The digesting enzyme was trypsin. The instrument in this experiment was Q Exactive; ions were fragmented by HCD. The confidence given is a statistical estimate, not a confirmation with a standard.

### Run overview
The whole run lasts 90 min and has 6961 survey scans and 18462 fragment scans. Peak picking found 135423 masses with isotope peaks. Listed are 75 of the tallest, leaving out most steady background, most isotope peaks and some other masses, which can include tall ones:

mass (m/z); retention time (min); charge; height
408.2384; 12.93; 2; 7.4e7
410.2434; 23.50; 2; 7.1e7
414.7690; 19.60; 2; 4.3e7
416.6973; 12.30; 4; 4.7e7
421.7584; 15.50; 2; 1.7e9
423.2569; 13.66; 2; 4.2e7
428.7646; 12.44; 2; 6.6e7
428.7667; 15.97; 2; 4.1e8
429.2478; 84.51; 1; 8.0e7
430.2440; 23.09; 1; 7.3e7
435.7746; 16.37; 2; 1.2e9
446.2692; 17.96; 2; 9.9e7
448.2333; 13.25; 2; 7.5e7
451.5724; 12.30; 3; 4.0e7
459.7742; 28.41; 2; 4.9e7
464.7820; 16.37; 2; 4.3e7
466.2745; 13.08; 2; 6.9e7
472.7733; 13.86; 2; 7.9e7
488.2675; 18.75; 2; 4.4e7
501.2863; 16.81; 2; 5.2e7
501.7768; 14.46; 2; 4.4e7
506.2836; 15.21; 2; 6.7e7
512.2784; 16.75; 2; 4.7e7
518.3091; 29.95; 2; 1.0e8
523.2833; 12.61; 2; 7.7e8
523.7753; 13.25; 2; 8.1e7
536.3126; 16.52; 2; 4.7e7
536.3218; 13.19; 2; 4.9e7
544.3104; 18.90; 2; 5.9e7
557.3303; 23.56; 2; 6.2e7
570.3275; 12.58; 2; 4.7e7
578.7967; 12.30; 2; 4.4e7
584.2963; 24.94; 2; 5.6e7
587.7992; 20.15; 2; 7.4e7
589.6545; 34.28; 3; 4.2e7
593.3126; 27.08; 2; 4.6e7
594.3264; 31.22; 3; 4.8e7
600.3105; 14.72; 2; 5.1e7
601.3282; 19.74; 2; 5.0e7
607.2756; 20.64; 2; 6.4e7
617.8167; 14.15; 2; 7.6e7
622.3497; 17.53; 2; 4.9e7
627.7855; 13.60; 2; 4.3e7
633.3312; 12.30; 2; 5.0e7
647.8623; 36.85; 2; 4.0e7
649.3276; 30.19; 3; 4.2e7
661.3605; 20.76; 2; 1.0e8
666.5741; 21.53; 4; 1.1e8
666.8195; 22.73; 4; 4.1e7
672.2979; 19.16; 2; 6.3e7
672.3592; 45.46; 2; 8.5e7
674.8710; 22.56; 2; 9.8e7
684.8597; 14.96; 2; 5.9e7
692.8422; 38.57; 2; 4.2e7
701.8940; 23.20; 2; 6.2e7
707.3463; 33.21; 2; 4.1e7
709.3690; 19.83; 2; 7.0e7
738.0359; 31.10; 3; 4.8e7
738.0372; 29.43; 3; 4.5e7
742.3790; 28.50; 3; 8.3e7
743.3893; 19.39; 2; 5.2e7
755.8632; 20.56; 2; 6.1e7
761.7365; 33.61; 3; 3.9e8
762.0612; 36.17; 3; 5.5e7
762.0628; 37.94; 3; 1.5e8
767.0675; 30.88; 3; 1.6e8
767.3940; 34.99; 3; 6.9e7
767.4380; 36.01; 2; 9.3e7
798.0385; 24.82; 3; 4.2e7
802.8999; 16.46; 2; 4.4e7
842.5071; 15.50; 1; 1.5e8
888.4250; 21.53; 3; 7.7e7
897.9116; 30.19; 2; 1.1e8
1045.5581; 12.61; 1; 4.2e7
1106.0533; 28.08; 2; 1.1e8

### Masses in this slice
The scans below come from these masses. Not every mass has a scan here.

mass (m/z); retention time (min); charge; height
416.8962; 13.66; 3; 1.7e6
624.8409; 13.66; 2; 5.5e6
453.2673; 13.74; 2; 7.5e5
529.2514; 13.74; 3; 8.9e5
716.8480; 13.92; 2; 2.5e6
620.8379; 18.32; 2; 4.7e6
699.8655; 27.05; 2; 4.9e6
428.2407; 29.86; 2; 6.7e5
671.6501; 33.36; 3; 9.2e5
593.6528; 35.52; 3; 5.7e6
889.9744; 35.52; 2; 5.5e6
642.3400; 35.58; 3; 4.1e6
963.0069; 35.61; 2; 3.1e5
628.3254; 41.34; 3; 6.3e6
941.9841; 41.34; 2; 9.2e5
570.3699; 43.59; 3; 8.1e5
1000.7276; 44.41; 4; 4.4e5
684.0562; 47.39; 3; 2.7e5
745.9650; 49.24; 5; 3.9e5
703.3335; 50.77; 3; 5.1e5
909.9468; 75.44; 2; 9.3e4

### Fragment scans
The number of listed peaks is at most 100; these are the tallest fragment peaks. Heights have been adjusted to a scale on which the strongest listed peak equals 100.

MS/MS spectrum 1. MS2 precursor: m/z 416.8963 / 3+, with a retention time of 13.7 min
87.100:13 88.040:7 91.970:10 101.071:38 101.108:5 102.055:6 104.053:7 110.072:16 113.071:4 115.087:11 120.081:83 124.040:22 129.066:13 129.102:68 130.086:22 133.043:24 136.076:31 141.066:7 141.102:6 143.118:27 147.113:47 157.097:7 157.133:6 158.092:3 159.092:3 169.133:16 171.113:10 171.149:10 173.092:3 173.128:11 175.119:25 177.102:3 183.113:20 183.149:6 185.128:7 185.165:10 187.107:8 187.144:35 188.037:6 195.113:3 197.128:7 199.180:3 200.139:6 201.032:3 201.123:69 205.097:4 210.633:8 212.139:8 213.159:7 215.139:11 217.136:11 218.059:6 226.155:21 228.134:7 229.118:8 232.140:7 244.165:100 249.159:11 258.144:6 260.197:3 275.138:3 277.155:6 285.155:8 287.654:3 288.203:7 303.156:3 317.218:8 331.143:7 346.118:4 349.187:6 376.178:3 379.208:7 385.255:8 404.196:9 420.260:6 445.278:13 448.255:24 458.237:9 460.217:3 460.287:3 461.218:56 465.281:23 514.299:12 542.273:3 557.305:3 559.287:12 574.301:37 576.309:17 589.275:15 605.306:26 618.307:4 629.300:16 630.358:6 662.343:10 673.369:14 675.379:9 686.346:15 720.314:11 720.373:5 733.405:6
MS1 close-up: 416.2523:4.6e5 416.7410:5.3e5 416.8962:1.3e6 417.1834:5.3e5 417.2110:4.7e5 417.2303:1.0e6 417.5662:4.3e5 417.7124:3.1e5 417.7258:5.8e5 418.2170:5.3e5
Fragment matches:
* 147.113 = y1
* 244.165 = y2
* 404.196 = y3
* 461.218 = y4
* 574.301 = y5
* 287.654 = y5++
* 673.369 = y6
* 349.187 = b3
* 448.255 = b4
* 576.309 = b5
* 675.379 = b6
* 129.102 = y1-H2O
* 130.086 = y1-NH3
* 226.155 = y2-H2O
* 275.138 = b2-NH3
* 559.287 = b5-NH3
* 101.108 = a1
* 420.260 = a4
* 285.155 = int GVQ
* 331.143 = int IGC[+57.0215]
* 101.071 = immonium Q
* 133.043 = immonium C(cam)
* 136.076 = immonium Y
Ranked matches:
1. KYGVQVIGC[+57.0215]PK: very high

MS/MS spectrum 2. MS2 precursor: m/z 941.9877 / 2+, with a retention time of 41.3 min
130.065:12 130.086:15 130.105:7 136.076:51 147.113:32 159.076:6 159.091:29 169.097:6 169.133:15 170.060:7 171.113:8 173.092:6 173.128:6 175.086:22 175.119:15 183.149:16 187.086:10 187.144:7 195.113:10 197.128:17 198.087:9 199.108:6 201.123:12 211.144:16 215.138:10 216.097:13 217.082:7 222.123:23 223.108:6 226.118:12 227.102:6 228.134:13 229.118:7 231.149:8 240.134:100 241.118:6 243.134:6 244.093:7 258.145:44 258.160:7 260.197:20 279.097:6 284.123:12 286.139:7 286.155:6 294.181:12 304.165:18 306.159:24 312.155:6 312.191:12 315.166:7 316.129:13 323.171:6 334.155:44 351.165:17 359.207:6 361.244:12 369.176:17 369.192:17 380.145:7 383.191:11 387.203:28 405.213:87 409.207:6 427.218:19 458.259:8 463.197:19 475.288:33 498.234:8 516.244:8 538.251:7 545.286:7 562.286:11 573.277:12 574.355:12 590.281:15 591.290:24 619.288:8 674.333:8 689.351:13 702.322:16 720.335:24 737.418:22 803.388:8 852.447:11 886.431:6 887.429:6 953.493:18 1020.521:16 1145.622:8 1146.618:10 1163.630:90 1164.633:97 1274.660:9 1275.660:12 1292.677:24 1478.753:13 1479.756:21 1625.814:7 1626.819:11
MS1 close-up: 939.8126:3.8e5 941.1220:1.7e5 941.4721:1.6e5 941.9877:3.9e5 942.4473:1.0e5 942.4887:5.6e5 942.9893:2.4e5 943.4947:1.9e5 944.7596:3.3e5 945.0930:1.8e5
Fragment matches:
* 147.113 = y1
* 260.197 = y2
* 361.244 = y3
* 475.288 = y4
* 574.355 = y5
* 737.418 = y6
* 852.447 = y7
* 953.493 = y8
* 1163.630 = y10
* 1292.677 = y11
* 1478.753 = y12
* 1625.814 = y13
* 258.145 = b2
* 405.213 = b3
* 591.290 = b4
* 720.335 = b5
* 130.086 = y1-NH3
* 458.259 = y4-NH3
* 1145.622 = y10-H2O
* 1274.660 = y11-H2O
* 240.134 = b2-H2O
* 241.118 = b2-NH3
* 387.203 = b3-H2O
* 573.277 = b4-H2O
* 702.322 = b5-H2O
* 803.388 = b13-H2O++
* 183.149 = int PL-CO
* 187.144 = int LT-CO
* 197.128 = int LT-H2O
* 198.087 = int NT-H2O
* 199.108 = int EP-CO
* 211.144 = int PL
* 215.138 = int LT
* 216.097 = int NT
* 217.082 = int TD
* 227.102 = int EP
* 279.097 = int DY
* 294.181 = int PLT-H2O
* 306.159 = int FW-CO
* 312.191 = int PLT
* 315.166 = int VNT
* 316.129 = int WE
* 334.155 = int FW
* 380.145 = int TDY
* 427.218 = int PLTD
* 463.197 = int FWE
* 590.281 = int PLTDY
* 689.351 = int PLTDYV
* 136.076 = immonium Y
* 159.091 = immonium W
* 1146.618 = y10-H2O iso1
* 1164.633 = y10 iso1
* 1275.660 = y11-H2O iso1
* 1479.756 = y12 iso1
* 1626.819 = y13 iso1
Ranked matches:
1. EKFWEPLTDYVNTLK: very high

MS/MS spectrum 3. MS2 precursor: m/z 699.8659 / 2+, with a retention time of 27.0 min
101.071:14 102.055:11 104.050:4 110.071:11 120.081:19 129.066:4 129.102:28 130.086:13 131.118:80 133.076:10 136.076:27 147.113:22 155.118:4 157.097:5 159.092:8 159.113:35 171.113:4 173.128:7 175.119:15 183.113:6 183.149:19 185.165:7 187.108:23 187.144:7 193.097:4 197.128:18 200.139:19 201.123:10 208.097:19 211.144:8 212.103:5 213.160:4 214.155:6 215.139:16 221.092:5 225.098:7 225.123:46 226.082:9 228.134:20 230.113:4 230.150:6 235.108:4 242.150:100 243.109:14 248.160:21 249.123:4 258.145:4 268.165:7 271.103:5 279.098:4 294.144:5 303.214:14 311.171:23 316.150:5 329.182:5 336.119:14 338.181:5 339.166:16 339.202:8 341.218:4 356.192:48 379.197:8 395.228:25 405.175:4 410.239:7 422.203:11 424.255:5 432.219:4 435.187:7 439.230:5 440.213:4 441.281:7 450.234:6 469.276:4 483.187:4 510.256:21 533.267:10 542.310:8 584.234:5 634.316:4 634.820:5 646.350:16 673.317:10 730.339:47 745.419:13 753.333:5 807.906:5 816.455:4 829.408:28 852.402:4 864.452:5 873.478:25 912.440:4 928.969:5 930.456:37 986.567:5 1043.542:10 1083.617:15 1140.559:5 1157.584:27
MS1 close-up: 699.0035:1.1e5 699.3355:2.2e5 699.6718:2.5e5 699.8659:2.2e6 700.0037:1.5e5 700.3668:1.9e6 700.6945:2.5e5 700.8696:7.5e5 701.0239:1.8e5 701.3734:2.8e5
Fragment matches:
* 147.113 = y1
* 248.160 = y2
* 395.228 = y3
* 510.256 = y4
* 673.317 = y5
* 730.339 = y6
* 829.408 = y7
* 930.456 = y8
* 1043.542 = y9
* 1157.584 = y10
* 242.150 = b2
* 356.192 = b3
* 469.276 = b4
* 129.102 = y1-H2O
* 130.086 = y1-NH3
* 230.150 = y2-H2O
* 912.440 = y8-H2O
* 1140.559 = y10-NH3
* 634.316 = y11-H2O++
* 225.123 = b2-NH3
* 338.181 = b3-H2O
* 339.166 = b3-NH3
* 214.155 = a2
* 441.281 = a4
* 157.097 = int VG
* 173.128 = int TV-CO
* 183.113 = int TV-H2O
* 187.144 = int LT-CO
* 193.097 = int GY-CO
* 197.128 = int LT-H2O
* 200.139 = int NL-CO
* 201.123 = int TV
* 215.139 = int LT
* 221.092 = int GY
* 228.134 = int NL
* 243.109 = int QN
* 249.123 = int FT
* 258.145 = int TVG
* 279.098 = int YD
* 311.171 = int NLT-H2O
* 329.182 = int NLT
* 336.119 = int GYD
* 435.187 = int VGYD
* 483.187 = int GYDF
* 101.071 = immonium Q
* 120.081 = immonium F
* 136.076 = immonium Y
* 634.820 = y11-H2O++ iso1
Ranked matches:
1. LQNLTVGYDFTK: very high
Likely interfering peptide: SVEPLGAVITGAER, charge 2, m/z 699.88; its peaks: y1 175.119, b2 187.108, b3 316.150, y4 432.219, y5 533.267, y6 646.350, y7 745.419, y8 816.455, y9 873.478, y10 986.567, y11 1083.617

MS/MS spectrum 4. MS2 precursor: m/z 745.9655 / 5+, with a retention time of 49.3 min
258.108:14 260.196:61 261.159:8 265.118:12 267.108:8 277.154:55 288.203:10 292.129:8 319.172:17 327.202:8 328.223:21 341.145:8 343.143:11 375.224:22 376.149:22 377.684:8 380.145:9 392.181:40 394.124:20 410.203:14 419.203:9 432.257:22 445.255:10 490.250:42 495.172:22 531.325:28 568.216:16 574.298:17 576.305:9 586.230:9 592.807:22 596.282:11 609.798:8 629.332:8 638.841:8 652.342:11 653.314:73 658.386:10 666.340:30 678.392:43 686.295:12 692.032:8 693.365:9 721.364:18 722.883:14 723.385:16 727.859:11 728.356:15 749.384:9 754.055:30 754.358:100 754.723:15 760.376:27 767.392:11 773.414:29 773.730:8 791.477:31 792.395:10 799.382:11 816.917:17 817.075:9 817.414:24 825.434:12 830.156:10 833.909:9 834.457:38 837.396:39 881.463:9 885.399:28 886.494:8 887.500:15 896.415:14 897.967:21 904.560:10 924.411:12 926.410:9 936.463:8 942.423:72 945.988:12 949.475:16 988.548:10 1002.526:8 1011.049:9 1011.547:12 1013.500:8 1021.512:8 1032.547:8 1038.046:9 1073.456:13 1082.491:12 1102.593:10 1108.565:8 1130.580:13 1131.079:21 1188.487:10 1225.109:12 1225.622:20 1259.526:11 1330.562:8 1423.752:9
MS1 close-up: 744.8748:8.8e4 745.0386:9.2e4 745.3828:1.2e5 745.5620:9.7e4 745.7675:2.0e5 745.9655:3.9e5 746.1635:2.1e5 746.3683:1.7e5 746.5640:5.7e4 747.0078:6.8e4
Fragment matches:
* 260.196 = y2
* 375.224 = y3
* 490.250 = y4
* 653.314 = y5
* 754.358 = y6
* 377.684 = y6++
* 885.399 = y7
* 942.423 = y8
* 1073.456 = y9
* 1188.487 = y10
* 1259.526 = y11
* 1330.562 = y12
* 277.154 = b2
* 392.181 = b3
* 1225.622 = b10
* 924.411 = y8-H2O
* 586.230 = y10-NH3++
* 258.108 = int AAD
* 327.202 = int PTK
* 380.145 = int TYD
* 394.124 = int YDD
* 445.255 = int PPLH
* 495.172 = int TYDD
* 574.298 = int PPLHE
* 686.295 = int PTKDED
* 721.364 = int PPLHEF
Ranked matches:
1. YLDPPLHEFLPTKDEDIKELAADMGMTYDDLK as its M+2 isotope: high

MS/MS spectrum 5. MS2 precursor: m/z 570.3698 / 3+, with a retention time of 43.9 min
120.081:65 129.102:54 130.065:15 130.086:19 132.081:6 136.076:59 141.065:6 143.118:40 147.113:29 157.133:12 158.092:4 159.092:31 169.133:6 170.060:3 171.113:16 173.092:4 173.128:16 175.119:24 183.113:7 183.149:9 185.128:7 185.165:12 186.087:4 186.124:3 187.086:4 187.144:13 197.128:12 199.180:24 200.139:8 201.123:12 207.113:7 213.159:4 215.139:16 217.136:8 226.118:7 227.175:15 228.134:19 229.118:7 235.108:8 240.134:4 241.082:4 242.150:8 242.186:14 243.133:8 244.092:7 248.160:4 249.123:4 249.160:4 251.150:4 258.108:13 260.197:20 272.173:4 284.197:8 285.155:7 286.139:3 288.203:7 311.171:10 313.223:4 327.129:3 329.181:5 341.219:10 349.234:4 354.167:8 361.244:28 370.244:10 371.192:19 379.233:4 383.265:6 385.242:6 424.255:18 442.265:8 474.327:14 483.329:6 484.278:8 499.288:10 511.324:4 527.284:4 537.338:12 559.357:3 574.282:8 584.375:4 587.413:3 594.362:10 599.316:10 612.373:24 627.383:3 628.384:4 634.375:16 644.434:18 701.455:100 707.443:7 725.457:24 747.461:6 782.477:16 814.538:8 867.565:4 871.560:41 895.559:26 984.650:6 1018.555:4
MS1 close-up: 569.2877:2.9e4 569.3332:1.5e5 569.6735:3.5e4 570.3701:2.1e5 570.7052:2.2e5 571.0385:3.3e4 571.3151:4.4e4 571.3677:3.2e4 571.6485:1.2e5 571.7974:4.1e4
Fragment matches:
* 147.113 = y1
* 260.197 = y2
* 361.244 = y3
* 474.327 = y4
* 587.413 = y5
* 644.434 = y6
* 701.455 = y7
* 814.538 = y8
* 871.560 = y9
* 984.650 = y10
* 242.186 = b2
* 370.244 = b3
* 499.288 = b4
* 612.373 = b5
* 725.457 = b6
* 895.559 = b8
* 129.102 = y1-H2O
* 130.086 = y1-NH3
* 594.362 = b5-H2O
* 707.443 = b6-H2O
* 584.375 = a5
* 867.565 = a8
* 228.134 = int GIG
* 284.197 = int LLG
* 285.155 = int GIGG
* 341.219 = int LGIG
* 371.192 = int QEI
* 385.242 = int GILT
* 484.278 = int QEIL
Ranked matches:
1. LKQEILLGIGGILTLK: very high

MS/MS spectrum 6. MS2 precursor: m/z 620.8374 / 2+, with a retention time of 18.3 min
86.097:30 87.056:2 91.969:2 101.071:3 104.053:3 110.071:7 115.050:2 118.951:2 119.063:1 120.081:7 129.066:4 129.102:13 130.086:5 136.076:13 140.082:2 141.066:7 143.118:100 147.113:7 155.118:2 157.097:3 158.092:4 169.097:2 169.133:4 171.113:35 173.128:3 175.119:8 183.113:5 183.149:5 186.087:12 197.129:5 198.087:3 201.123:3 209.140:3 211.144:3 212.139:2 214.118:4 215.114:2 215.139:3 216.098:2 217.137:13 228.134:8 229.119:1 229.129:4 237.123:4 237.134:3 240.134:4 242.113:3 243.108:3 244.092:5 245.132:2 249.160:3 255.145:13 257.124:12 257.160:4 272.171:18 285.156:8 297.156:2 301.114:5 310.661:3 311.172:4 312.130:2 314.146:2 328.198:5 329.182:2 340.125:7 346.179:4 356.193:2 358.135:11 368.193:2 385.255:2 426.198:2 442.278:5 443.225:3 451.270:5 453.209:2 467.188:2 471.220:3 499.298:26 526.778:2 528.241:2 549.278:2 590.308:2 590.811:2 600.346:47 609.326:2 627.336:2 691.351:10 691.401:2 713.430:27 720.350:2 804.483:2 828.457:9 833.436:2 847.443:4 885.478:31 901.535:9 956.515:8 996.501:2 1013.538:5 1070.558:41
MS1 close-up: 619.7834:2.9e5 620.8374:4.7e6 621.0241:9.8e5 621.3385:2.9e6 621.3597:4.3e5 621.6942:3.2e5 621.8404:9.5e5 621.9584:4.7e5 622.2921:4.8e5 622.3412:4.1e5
Fragment matches:
* 175.119 = y1
* 272.171 = y2
* 385.255 = y3
* 442.278 = y4
* 499.298 = y5
* 600.346 = y6
* 713.430 = y7
* 828.457 = y8
* 885.478 = y9
* 956.515 = y10
* 1013.538 = y11
* 1070.558 = y12
* 171.113 = b2
* 228.134 = b3
* 285.156 = b4
* 356.193 = b5
* 528.241 = b7
* 158.092 = y1-NH3
* 255.145 = y2-NH3
* 996.501 = y11-NH3
* 526.778 = y12-H2O++
* 143.118 = a2
* 257.160 = a4
* 328.198 = a5
* 87.056 = int GG-CO
* 101.071 = int GA-CO
* 115.050 = int GG
* 129.066 = int GA
* 129.102 = int VG-CO
* 157.097 = int VG
* 183.149 = int LP-CO
* 186.087 = int GGA
* 197.129 = int IT-H2O
* 198.087 = int TGG-H2O
* 201.123 = int DI-CO
* 211.144 = int LP
* 214.118 = int VGG
* 215.139 = int IT
* 216.098 = int TGG
* 229.119 = int DI
* 243.108 = int GGAG
* 244.092 = int AGD
* 301.114 = int GAGD
* 329.182 = int ITGG
* 86.097 = immonium L/I
Ranked matches:
1. AVGGAGDITGGLPR: very high

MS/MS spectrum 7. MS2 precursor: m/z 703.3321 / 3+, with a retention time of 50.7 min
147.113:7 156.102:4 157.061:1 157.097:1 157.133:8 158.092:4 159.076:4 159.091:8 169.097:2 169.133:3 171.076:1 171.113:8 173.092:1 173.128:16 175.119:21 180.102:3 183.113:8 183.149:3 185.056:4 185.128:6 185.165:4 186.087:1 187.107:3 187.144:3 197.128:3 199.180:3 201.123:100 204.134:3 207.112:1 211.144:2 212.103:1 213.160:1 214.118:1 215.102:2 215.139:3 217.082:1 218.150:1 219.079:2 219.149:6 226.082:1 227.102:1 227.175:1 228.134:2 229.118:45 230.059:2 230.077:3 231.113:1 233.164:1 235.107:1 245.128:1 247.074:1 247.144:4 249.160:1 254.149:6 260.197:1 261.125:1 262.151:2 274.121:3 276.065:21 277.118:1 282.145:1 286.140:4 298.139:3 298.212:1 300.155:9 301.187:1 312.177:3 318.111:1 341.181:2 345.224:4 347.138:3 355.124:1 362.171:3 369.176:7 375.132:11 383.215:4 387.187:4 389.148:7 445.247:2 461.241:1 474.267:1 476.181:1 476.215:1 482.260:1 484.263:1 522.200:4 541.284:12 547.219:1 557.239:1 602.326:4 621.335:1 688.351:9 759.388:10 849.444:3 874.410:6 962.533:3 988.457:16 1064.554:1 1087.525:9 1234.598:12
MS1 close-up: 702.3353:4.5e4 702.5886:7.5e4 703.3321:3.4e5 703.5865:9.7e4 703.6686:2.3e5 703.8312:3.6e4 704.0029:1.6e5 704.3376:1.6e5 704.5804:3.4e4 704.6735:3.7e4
Fragment matches:
* 175.119 = y1
* 312.177 = y2
* 383.215 = y3
* 484.263 = y4
* 541.284 = y5
* 688.351 = y6
* 759.388 = y7
* 988.457 = y9
* 1087.525 = y10
* 229.118 = b2
* 300.155 = b3
* 387.187 = b4
* 158.092 = y1-NH3
* 282.145 = b3-H2O
* 369.176 = b4-H2O
* 482.260 = b5-H2O
* 201.123 = a2
* 157.133 = int LA-CO
* 159.076 = int AS
* 173.092 = int TA
* 185.128 = int LA
* 187.107 = int DV-CO
* 214.118 = int VN
* 215.102 = int DV
* 219.149 = int VF-CO
* 230.077 = int ND
* 247.144 = int VF
* 274.121 = int IC[+57.0215]
* 276.065 = int C[+57.0215]D
* 362.171 = int DVF
* 375.132 = int C[+57.0215]DV
* 389.148 = int IC[+57.0215]D
* 461.241 = int DVFV
* 476.181 = int SIC[+57.0215]D
* 476.215 = int FVND
* 522.200 = int C[+57.0215]DVF
Ranked matches:
1. DLASIC[+57.0215]DVFVNDAFGTAHR: very high

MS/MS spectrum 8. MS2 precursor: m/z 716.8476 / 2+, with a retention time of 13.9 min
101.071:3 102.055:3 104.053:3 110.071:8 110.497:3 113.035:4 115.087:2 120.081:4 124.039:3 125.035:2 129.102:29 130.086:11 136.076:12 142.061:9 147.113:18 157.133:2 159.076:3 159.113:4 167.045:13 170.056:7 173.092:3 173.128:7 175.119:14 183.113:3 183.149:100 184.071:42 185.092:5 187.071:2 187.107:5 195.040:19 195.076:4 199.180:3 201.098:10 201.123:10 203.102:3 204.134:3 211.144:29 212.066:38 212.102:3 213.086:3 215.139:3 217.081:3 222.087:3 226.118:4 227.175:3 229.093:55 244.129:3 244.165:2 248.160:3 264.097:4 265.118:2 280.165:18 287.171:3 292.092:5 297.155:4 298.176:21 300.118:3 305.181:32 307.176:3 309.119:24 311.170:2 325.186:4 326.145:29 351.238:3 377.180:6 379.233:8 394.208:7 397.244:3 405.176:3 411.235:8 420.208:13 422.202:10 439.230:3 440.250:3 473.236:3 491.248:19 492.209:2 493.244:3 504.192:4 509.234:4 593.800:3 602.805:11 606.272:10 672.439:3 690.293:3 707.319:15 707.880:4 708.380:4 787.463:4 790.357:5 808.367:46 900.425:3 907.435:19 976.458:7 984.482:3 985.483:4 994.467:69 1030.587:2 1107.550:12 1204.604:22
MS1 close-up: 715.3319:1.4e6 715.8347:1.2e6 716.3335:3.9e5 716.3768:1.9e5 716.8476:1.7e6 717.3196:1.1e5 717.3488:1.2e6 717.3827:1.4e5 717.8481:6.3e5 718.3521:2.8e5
Fragment matches:
* 147.113 = y1
* 248.160 = y2
* 305.181 = y3
* 420.208 = y4
* 491.248 = y5
* 606.272 = y6
* 707.319 = y7
* 808.367 = y8
* 907.435 = y9
* 994.467 = y10
* 1107.550 = y11
* 1204.604 = y12
* 602.805 = y12++
* 229.093 = b2
* 326.145 = b3
* 439.230 = b4
* 129.102 = y1-H2O
* 130.086 = y1-NH3
* 287.171 = y3-H2O
* 473.236 = y5-H2O
* 690.293 = y7-NH3
* 790.357 = y8-H2O
* 976.458 = y10-H2O
* 593.800 = y12-H2O++
* 212.066 = b2-NH3
* 309.119 = b3-NH3
* 422.202 = b4-NH3
* 509.234 = b5-NH3
* 201.098 = a2
* 411.235 = a4
* 159.076 = int GT
* 159.113 = int SV-CO
* 173.128 = int IS-CO
* 183.113 = int IS-H2O
* 183.149 = int PI-CO
* 185.092 = int TT-H2O
* 187.071 = int DA
* 187.107 = int SV
* 201.123 = int IS
* 203.102 = int TT
* 211.144 = int PI
* 212.102 = int NP
* 217.081 = int TD
* 280.165 = int PIS-H2O
* 298.176 = int PIS
* 325.186 = int NPI
* 397.244 = int PISV
Ranked matches:
1. NNPISVTTDADGTK: very high

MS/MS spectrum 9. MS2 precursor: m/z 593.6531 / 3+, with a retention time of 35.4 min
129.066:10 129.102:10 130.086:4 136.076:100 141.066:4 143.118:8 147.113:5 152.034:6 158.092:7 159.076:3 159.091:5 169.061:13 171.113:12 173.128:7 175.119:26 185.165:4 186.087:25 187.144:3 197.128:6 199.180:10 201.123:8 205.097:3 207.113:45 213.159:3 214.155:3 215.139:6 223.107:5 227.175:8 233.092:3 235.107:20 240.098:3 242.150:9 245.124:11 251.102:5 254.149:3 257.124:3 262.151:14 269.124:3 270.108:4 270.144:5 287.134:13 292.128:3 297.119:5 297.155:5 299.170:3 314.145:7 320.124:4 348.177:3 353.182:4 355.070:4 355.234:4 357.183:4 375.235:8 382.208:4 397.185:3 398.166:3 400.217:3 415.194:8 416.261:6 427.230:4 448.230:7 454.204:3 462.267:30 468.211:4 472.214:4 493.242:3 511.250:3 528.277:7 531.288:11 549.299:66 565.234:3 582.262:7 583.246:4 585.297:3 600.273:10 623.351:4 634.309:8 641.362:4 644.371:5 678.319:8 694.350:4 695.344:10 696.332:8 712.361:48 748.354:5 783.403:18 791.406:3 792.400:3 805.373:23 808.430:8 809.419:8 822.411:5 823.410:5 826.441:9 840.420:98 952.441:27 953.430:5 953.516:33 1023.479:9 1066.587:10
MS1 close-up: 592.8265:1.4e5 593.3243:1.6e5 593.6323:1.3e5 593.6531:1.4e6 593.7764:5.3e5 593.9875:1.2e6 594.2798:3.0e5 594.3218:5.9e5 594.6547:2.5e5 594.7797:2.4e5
Fragment matches:
* 175.119 = y1
* 262.151 = y2
* 375.235 = y3
* 462.267 = y4
* 549.299 = y5
* 712.361 = y6
* 783.403 = y7
* 840.420 = y8
* 1066.587 = y10
* 186.087 = b2
* 287.134 = b3
* 472.214 = b5
* 600.273 = b6
* 826.441 = b8
* 245.124 = y2-NH3
* 531.288 = y5-H2O
* 694.350 = y6-H2O
* 822.411 = y8-H2O
* 169.061 = b2-NH3
* 269.124 = b3-H2O
* 270.108 = b3-NH3
* 454.204 = b5-H2O
* 582.262 = b6-H2O
* 583.246 = b6-NH3
* 695.344 = b7-H2O
* 696.332 = b7-NH3
* 808.430 = b8-H2O
* 809.419 = b8-NH3
* 158.092 = a2
* 129.066 = int GA
* 141.066 = int TG-H2O
* 143.118 = int LG-CO
* 159.076 = int TG
* 171.113 = int LG
* 173.128 = int SL-CO
* 199.180 = int LL-CO
* 201.123 = int SL
* 207.113 = int AY-CO
* 214.155 = int QL-CO
* 223.107 = int YS-CO
* 227.175 = int LL
* 233.092 = int YS-H2O
* 235.107 = int AY
* 242.150 = int QL
* 251.102 = int YS
* 257.124 = int QQ
* 292.128 = int GAY
* 314.145 = int GQQ
* 355.234 = int QLL
* 415.194 = int QTGQ
* 427.230 = int GQQL
* 136.076 = immonium Y
* 823.410 = y8-H2O iso1
Ranked matches:
1. GQTGQQLLLGAYSSLSR: high

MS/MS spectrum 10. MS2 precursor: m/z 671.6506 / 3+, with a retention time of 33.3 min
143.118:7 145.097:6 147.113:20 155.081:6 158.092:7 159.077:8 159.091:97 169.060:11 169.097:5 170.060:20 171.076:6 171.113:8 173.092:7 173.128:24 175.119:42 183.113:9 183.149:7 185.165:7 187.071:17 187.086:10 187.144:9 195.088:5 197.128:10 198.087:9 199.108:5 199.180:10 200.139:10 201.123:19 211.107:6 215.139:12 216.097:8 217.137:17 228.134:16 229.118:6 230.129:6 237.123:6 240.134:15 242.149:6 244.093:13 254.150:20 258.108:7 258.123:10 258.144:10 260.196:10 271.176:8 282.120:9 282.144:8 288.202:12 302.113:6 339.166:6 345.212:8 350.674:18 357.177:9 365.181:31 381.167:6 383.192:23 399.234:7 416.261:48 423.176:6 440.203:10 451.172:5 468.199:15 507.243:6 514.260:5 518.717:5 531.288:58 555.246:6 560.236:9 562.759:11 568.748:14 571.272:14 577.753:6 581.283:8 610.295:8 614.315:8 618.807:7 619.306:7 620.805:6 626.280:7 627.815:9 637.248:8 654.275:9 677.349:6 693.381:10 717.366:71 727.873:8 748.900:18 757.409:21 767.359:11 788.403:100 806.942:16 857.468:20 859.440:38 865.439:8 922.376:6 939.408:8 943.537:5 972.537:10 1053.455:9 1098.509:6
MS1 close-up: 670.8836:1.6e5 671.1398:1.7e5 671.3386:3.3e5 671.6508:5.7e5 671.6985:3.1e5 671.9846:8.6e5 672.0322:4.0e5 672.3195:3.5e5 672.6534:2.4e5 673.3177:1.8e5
Fragment matches:
* 175.119 = y1
* 288.202 = y2
* 416.261 = y3
* 531.288 = y4
* 717.366 = y5
* 788.403 = y6
* 859.440 = y7
* 468.199 = b4
* 654.275 = b5
* 767.359 = b6
* 939.408 = b8
* 1053.455 = b9
* 577.753 = b10++
* 158.092 = y1-NH3
* 271.176 = y2-NH3
* 399.234 = y3-NH3
* 514.260 = y4-NH3
* 350.674 = y5-NH3++
* 518.717 = b9-NH3++
* 568.748 = b10-H2O++
* 440.203 = a4
* 626.280 = a5
* 143.118 = int LG-CO
* 145.097 = int TA-CO
* 155.081 = int TA-H2O
* 171.113 = int LG
* 173.092 = int TA
* 195.088 = int GH
* 198.087 = int NT-H2O
* 216.097 = int NT
* 230.129 = int AW-CO
* 242.149 = int QL
* 244.093 = int DQ
* 258.123 = int AW
* 282.120 = int SGH
* 302.113 = int WD
* 357.177 = int DQL
* 381.167 = int GHW
* 159.091 = immonium W
Ranked matches:
1. WSGHWLGDNTAAWDQLR: very high

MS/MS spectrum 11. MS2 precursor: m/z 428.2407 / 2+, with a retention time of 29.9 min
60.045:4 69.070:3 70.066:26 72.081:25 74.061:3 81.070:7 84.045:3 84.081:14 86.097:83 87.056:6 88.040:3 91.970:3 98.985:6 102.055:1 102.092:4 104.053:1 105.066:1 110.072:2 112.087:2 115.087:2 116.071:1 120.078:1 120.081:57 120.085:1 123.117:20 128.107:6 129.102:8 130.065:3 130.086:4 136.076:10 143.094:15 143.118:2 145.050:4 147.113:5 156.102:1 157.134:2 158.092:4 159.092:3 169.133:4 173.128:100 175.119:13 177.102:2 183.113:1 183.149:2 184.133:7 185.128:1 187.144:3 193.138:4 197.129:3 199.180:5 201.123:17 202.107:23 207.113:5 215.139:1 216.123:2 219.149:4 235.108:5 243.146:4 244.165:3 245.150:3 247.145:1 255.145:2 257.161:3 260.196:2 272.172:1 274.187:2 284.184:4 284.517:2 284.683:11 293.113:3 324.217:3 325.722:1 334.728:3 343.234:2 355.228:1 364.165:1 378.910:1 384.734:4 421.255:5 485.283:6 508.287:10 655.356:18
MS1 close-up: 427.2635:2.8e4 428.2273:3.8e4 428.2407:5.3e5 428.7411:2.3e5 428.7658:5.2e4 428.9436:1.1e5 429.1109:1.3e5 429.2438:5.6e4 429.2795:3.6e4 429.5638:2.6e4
Fragment matches:
* 175.119 = y1
* 274.187 = y2
* 421.255 = y3
* 508.287 = y4
* 655.356 = y5
* 201.123 = b2
* 158.092 = y1-NH3
* 257.161 = y2-NH3
* 183.113 = b2-H2O
* 60.045 = a1
* 173.128 = a2
* 207.113 = int FS-CO
* 219.149 = int FV-CO
* 235.108 = int FS
* 247.145 = int FV
* 72.081 = immonium V
* 86.097 = immonium L/I
* 112.087 = immonium R-NH3
* 120.081 = immonium F
Ranked matches:
1. SIFSFVR: moderate

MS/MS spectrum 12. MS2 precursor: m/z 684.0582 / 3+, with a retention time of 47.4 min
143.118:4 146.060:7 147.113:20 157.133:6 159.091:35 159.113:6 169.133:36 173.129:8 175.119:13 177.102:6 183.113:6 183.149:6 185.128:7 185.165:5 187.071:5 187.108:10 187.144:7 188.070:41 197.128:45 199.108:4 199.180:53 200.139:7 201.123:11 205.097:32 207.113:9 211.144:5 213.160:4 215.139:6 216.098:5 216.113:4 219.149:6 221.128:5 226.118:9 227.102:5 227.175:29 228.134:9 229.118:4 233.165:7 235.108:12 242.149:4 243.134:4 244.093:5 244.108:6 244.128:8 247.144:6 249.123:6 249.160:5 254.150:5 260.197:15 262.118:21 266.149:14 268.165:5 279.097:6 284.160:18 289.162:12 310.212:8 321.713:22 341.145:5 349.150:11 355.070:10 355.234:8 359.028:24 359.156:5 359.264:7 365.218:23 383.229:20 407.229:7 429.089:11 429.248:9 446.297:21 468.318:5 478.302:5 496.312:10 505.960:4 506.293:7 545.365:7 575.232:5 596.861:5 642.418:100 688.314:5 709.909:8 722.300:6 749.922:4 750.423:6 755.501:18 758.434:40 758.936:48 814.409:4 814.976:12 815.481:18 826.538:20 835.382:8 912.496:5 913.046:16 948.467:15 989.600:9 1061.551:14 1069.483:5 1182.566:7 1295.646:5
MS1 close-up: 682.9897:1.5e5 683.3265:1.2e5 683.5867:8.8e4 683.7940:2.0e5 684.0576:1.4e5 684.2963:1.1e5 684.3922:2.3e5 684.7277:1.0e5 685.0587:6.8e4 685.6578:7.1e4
Fragment matches:
* 147.113 = y1
* 260.197 = y2
* 359.264 = y3
* 446.297 = y4
* 545.365 = y5
* 642.418 = y6
* 321.713 = y6++
* 755.501 = y7
* 826.538 = y8
* 989.600 = y9
* 912.496 = y16++
* 227.175 = b2
* 948.467 = b8
* 1061.551 = b9
* 1295.646 = b11
* 215.139 = y4-NH3++
* 199.180 = a2
* 266.149 = int PVS-H2O
* 284.160 = int PVS
* 310.212 = int LPV
* 359.156 = int DKD
* 383.229 = int PVSV
* 496.312 = int PVSVL
Ranked matches:
1. LLFTDKDDLYALPVSVLK: very high

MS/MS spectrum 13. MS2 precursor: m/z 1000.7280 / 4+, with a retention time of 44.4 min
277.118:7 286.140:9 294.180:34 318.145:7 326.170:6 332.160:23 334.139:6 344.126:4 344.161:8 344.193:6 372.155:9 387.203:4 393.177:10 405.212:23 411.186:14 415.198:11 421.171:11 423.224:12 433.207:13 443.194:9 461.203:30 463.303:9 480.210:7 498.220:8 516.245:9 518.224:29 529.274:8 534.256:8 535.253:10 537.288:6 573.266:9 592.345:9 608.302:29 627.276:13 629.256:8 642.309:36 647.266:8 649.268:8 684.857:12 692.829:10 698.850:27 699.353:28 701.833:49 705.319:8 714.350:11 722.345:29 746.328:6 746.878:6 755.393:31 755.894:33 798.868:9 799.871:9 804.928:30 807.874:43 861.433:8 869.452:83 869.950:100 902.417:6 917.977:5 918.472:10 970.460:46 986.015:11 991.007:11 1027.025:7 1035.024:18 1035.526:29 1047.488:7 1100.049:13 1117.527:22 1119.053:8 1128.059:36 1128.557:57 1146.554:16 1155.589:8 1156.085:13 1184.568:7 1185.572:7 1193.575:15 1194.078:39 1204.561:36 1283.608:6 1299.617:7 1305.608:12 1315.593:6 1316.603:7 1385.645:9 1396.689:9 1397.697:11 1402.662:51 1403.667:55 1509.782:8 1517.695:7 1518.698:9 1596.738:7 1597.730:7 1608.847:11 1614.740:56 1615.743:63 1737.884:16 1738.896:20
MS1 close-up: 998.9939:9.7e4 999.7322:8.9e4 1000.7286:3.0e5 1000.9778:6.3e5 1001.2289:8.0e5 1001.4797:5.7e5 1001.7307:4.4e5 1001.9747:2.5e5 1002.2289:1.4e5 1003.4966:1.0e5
Fragment matches:
* 294.180 = y2
* 423.224 = y3
* 608.302 = y5
* 722.345 = y6
* 970.460 = y8
* 1117.527 = y9
* 1204.561 = y10
* 1305.608 = y11
* 1402.662 = y12
* 701.833 = y12++
* 1517.695 = y13
* 1614.740 = y14
* 807.874 = y14++
* 344.193 = b3
* 529.274 = b6
* 714.350 = b8
* 1047.488 = b11
* 1146.554 = b12
* 1283.608 = b13
* 642.309 = b13++
* 1396.689 = b14
* 698.850 = b14++
* 1509.782 = b15
* 755.393 = b15++
* 1608.847 = b16
* 804.928 = b16++
* 1737.884 = b17
* 869.452 = b17++
* 917.977 = b18++
* 1035.024 = b20++
* 1128.059 = b22++
* 1193.575 = b23++
* 1299.617 = b25++
* 405.212 = y3-H2O
* 534.256 = y4-NH3
* 705.319 = y6-NH3
* 1385.645 = y12-NH3
* 692.829 = y12-H2O++
* 1596.738 = y14-H2O
* 798.868 = y14-H2O++
* 746.878 = b15-NH3++
* 1119.053 = b22-H2O++
* 1184.568 = b23-H2O++
* 277.118 = int EF
* 286.140 = int GEV
* 326.170 = int VEP
* 332.160 = int PYA
* 334.139 = int FGE
* 344.126 = int MPD
* 411.186 = int PDPT
* 421.171 = int YAEG
* 433.207 = int FGEV
* 461.203 = int EPYA
* 463.303 = int VHLI
* 498.220 = int PDPTS
* 518.224 = int PYAEG
* 649.268 = int PYAEGM
* 699.353 = b14++ iso1
* 755.894 = b15++ iso1
* 869.950 = b17++ iso1
* 918.472 = b18++ iso1
* 1035.526 = b20++ iso1
* 1128.557 = b22++ iso1
* 1194.078 = b23++ iso1
* 1397.697 = b14 iso1
* 1403.667 = y12 iso1
* 1518.698 = y13 iso1
* 1597.730 = y14-H2O iso1
* 1615.743 = y14 iso1
* 1738.896 = b17 iso1
Ranked matches:
1. KQSGGAGQFGEVHLIVEPYAEGMPDPTSFTFNGQEFK: very high

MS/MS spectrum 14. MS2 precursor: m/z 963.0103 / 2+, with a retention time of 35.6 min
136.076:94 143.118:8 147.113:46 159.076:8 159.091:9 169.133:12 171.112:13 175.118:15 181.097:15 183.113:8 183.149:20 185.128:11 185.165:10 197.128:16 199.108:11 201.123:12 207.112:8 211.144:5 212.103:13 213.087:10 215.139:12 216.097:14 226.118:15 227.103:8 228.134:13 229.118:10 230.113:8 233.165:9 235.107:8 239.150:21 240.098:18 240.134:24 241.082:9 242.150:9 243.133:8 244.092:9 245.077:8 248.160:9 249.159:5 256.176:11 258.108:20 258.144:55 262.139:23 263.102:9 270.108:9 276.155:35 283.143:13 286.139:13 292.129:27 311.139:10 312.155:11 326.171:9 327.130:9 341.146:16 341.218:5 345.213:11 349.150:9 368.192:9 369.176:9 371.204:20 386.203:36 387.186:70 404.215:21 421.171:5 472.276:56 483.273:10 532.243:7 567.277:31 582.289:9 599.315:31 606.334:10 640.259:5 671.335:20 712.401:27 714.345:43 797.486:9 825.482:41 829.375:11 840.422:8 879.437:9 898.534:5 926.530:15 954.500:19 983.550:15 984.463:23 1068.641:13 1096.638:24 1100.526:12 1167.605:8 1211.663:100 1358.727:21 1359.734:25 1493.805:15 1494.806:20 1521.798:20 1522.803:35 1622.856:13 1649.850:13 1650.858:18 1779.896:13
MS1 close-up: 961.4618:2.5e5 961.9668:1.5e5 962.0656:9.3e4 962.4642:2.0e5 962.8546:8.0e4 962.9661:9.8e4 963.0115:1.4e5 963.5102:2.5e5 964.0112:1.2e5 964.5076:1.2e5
Fragment matches:
* 147.113 = y1
* 276.155 = y2
* 404.215 = y3
* 567.277 = y4
* 714.345 = y5
* 829.375 = y6
* 1100.526 = y9
* 256.176 = b2
* 371.204 = b3
* 599.315 = b5
* 712.401 = b6
* 825.482 = b7
* 926.530 = b8
* 983.550 = b9
* 1096.638 = b10
* 1211.663 = b11
* 606.334 = b11++
* 1358.727 = b12
* 1521.798 = b13
* 1649.850 = b14
* 258.144 = y2-H2O
* 386.203 = y3-H2O
* 387.186 = y3-NH3
* 239.150 = b2-NH3
* 582.289 = b5-NH3
* 483.273 = b9-H2O++
* 797.486 = a7
* 898.534 = a8
* 1068.641 = a10
* 1493.805 = a13
* 954.500 = precursor-NH3++
* 143.118 = int GL-CO
* 159.076 = int TG
* 171.112 = int GL
* 197.128 = int LT-H2O
* 201.123 = int VE-CO
* 215.139 = int LT
* 229.118 = int VE
* 230.113 = int QE-CO
* 235.107 = int DF-CO
* 240.098 = int QE-H2O
* 243.133 = int EL
* 258.108 = int QE
* 263.102 = int DF
* 283.143 = int FY-CO
* 286.139 = int GLD
* 292.129 = int YQ
* 311.139 = int FY
* 421.171 = int YQE
* 136.076 = immonium Y
* 1359.734 = b12 iso1
* 1494.806 = a13 iso1
* 1522.803 = b13 iso1
* 1650.858 = b14 iso1
Ranked matches:
1. VRDVELLTGLDFYQEK: very high

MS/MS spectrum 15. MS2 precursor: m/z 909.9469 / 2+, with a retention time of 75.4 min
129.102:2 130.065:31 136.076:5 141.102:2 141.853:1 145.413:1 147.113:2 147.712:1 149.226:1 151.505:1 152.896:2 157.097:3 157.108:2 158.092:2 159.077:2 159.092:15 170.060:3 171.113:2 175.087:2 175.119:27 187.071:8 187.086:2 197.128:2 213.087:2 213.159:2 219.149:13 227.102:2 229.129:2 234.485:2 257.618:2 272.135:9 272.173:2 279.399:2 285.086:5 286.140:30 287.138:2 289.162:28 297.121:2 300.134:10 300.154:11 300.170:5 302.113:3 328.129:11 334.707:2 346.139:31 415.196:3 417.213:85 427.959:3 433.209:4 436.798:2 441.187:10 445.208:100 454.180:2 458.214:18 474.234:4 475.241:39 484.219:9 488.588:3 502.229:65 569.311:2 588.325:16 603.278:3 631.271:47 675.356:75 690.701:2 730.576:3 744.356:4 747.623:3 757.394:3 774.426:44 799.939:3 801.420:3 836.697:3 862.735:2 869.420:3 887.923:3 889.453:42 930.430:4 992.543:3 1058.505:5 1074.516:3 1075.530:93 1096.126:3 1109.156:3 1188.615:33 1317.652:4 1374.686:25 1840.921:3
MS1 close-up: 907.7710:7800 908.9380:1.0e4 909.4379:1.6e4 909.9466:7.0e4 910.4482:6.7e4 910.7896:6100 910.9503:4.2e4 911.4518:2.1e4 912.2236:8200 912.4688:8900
Fragment matches:
* 175.119 = y1
* 289.162 = y2
* 475.241 = y3
* 588.325 = y4
* 675.356 = y5
* 774.426 = y6
* 889.453 = y7
* 1075.530 = y8
* 1188.615 = y9
* 1317.652 = y10
* 1374.686 = y11
* 346.139 = b3
* 445.208 = b4
* 502.229 = b5
* 631.271 = b6
* 744.356 = b7
* 930.430 = b8
* 157.108 = y1-H2O
* 158.092 = y1-NH3
* 272.135 = y2-NH3
* 458.214 = y3-NH3
* 757.394 = y6-NH3
* 1058.505 = y8-NH3
* 328.129 = b3-H2O
* 484.219 = b5-H2O
* 417.213 = a4
* 474.234 = a5
* 603.278 = a6
* 129.102 = int VG-CO
* 157.097 = int VG
* 159.077 = int GE-CO
* 187.071 = int GE
* 286.140 = int VGE
* 300.154 = int GEI
* 300.170 = int IW
* 302.113 = int WD
* 415.196 = int IWD
* 433.209 = int FVGE
* 159.092 = immonium W
Ranked matches:
1. [-17.0265]-QSFVGEIWDVSLWNR: very high

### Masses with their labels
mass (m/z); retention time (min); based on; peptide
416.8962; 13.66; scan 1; KYGVQVIGC[+57.0215]PK
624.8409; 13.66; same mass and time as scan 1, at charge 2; KYGVQVIGC[+57.0215]PK
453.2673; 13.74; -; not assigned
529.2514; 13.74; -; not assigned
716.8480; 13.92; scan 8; NNPISVTTDADGTK
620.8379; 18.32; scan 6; AVGGAGDITGGLPR
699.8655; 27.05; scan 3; LQNLTVGYDFTK
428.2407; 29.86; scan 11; SIFSFVR (uncertain)
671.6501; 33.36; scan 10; WSGHWLGDNTAAWDQLR
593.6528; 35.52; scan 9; GQTGQQLLLGAYSSLSR
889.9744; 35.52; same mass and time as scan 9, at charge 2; GQTGQQLLLGAYSSLSR
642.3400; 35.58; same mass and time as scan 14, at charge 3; VRDVELLTGLDFYQEK
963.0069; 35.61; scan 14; VRDVELLTGLDFYQEK
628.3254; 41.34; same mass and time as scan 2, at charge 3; EKFWEPLTDYVNTLK
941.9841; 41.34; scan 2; EKFWEPLTDYVNTLK
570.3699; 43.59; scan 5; LKQEILLGIGGILTLK
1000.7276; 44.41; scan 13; KQSGGAGQFGEVHLIVEPYAEGMPDPTSFTFNGQEFK
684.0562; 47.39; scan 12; LLFTDKDDLYALPVSVLK
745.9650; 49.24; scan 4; YLDPPLHEFLPTKDEDIKELAADMGMTYDDLK as its M+2 isotope
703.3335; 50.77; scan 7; DLASIC[+57.0215]DVFVNDAFGTAHR
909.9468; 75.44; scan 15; [-17.0265]-QSFVGEIWDVSLWNR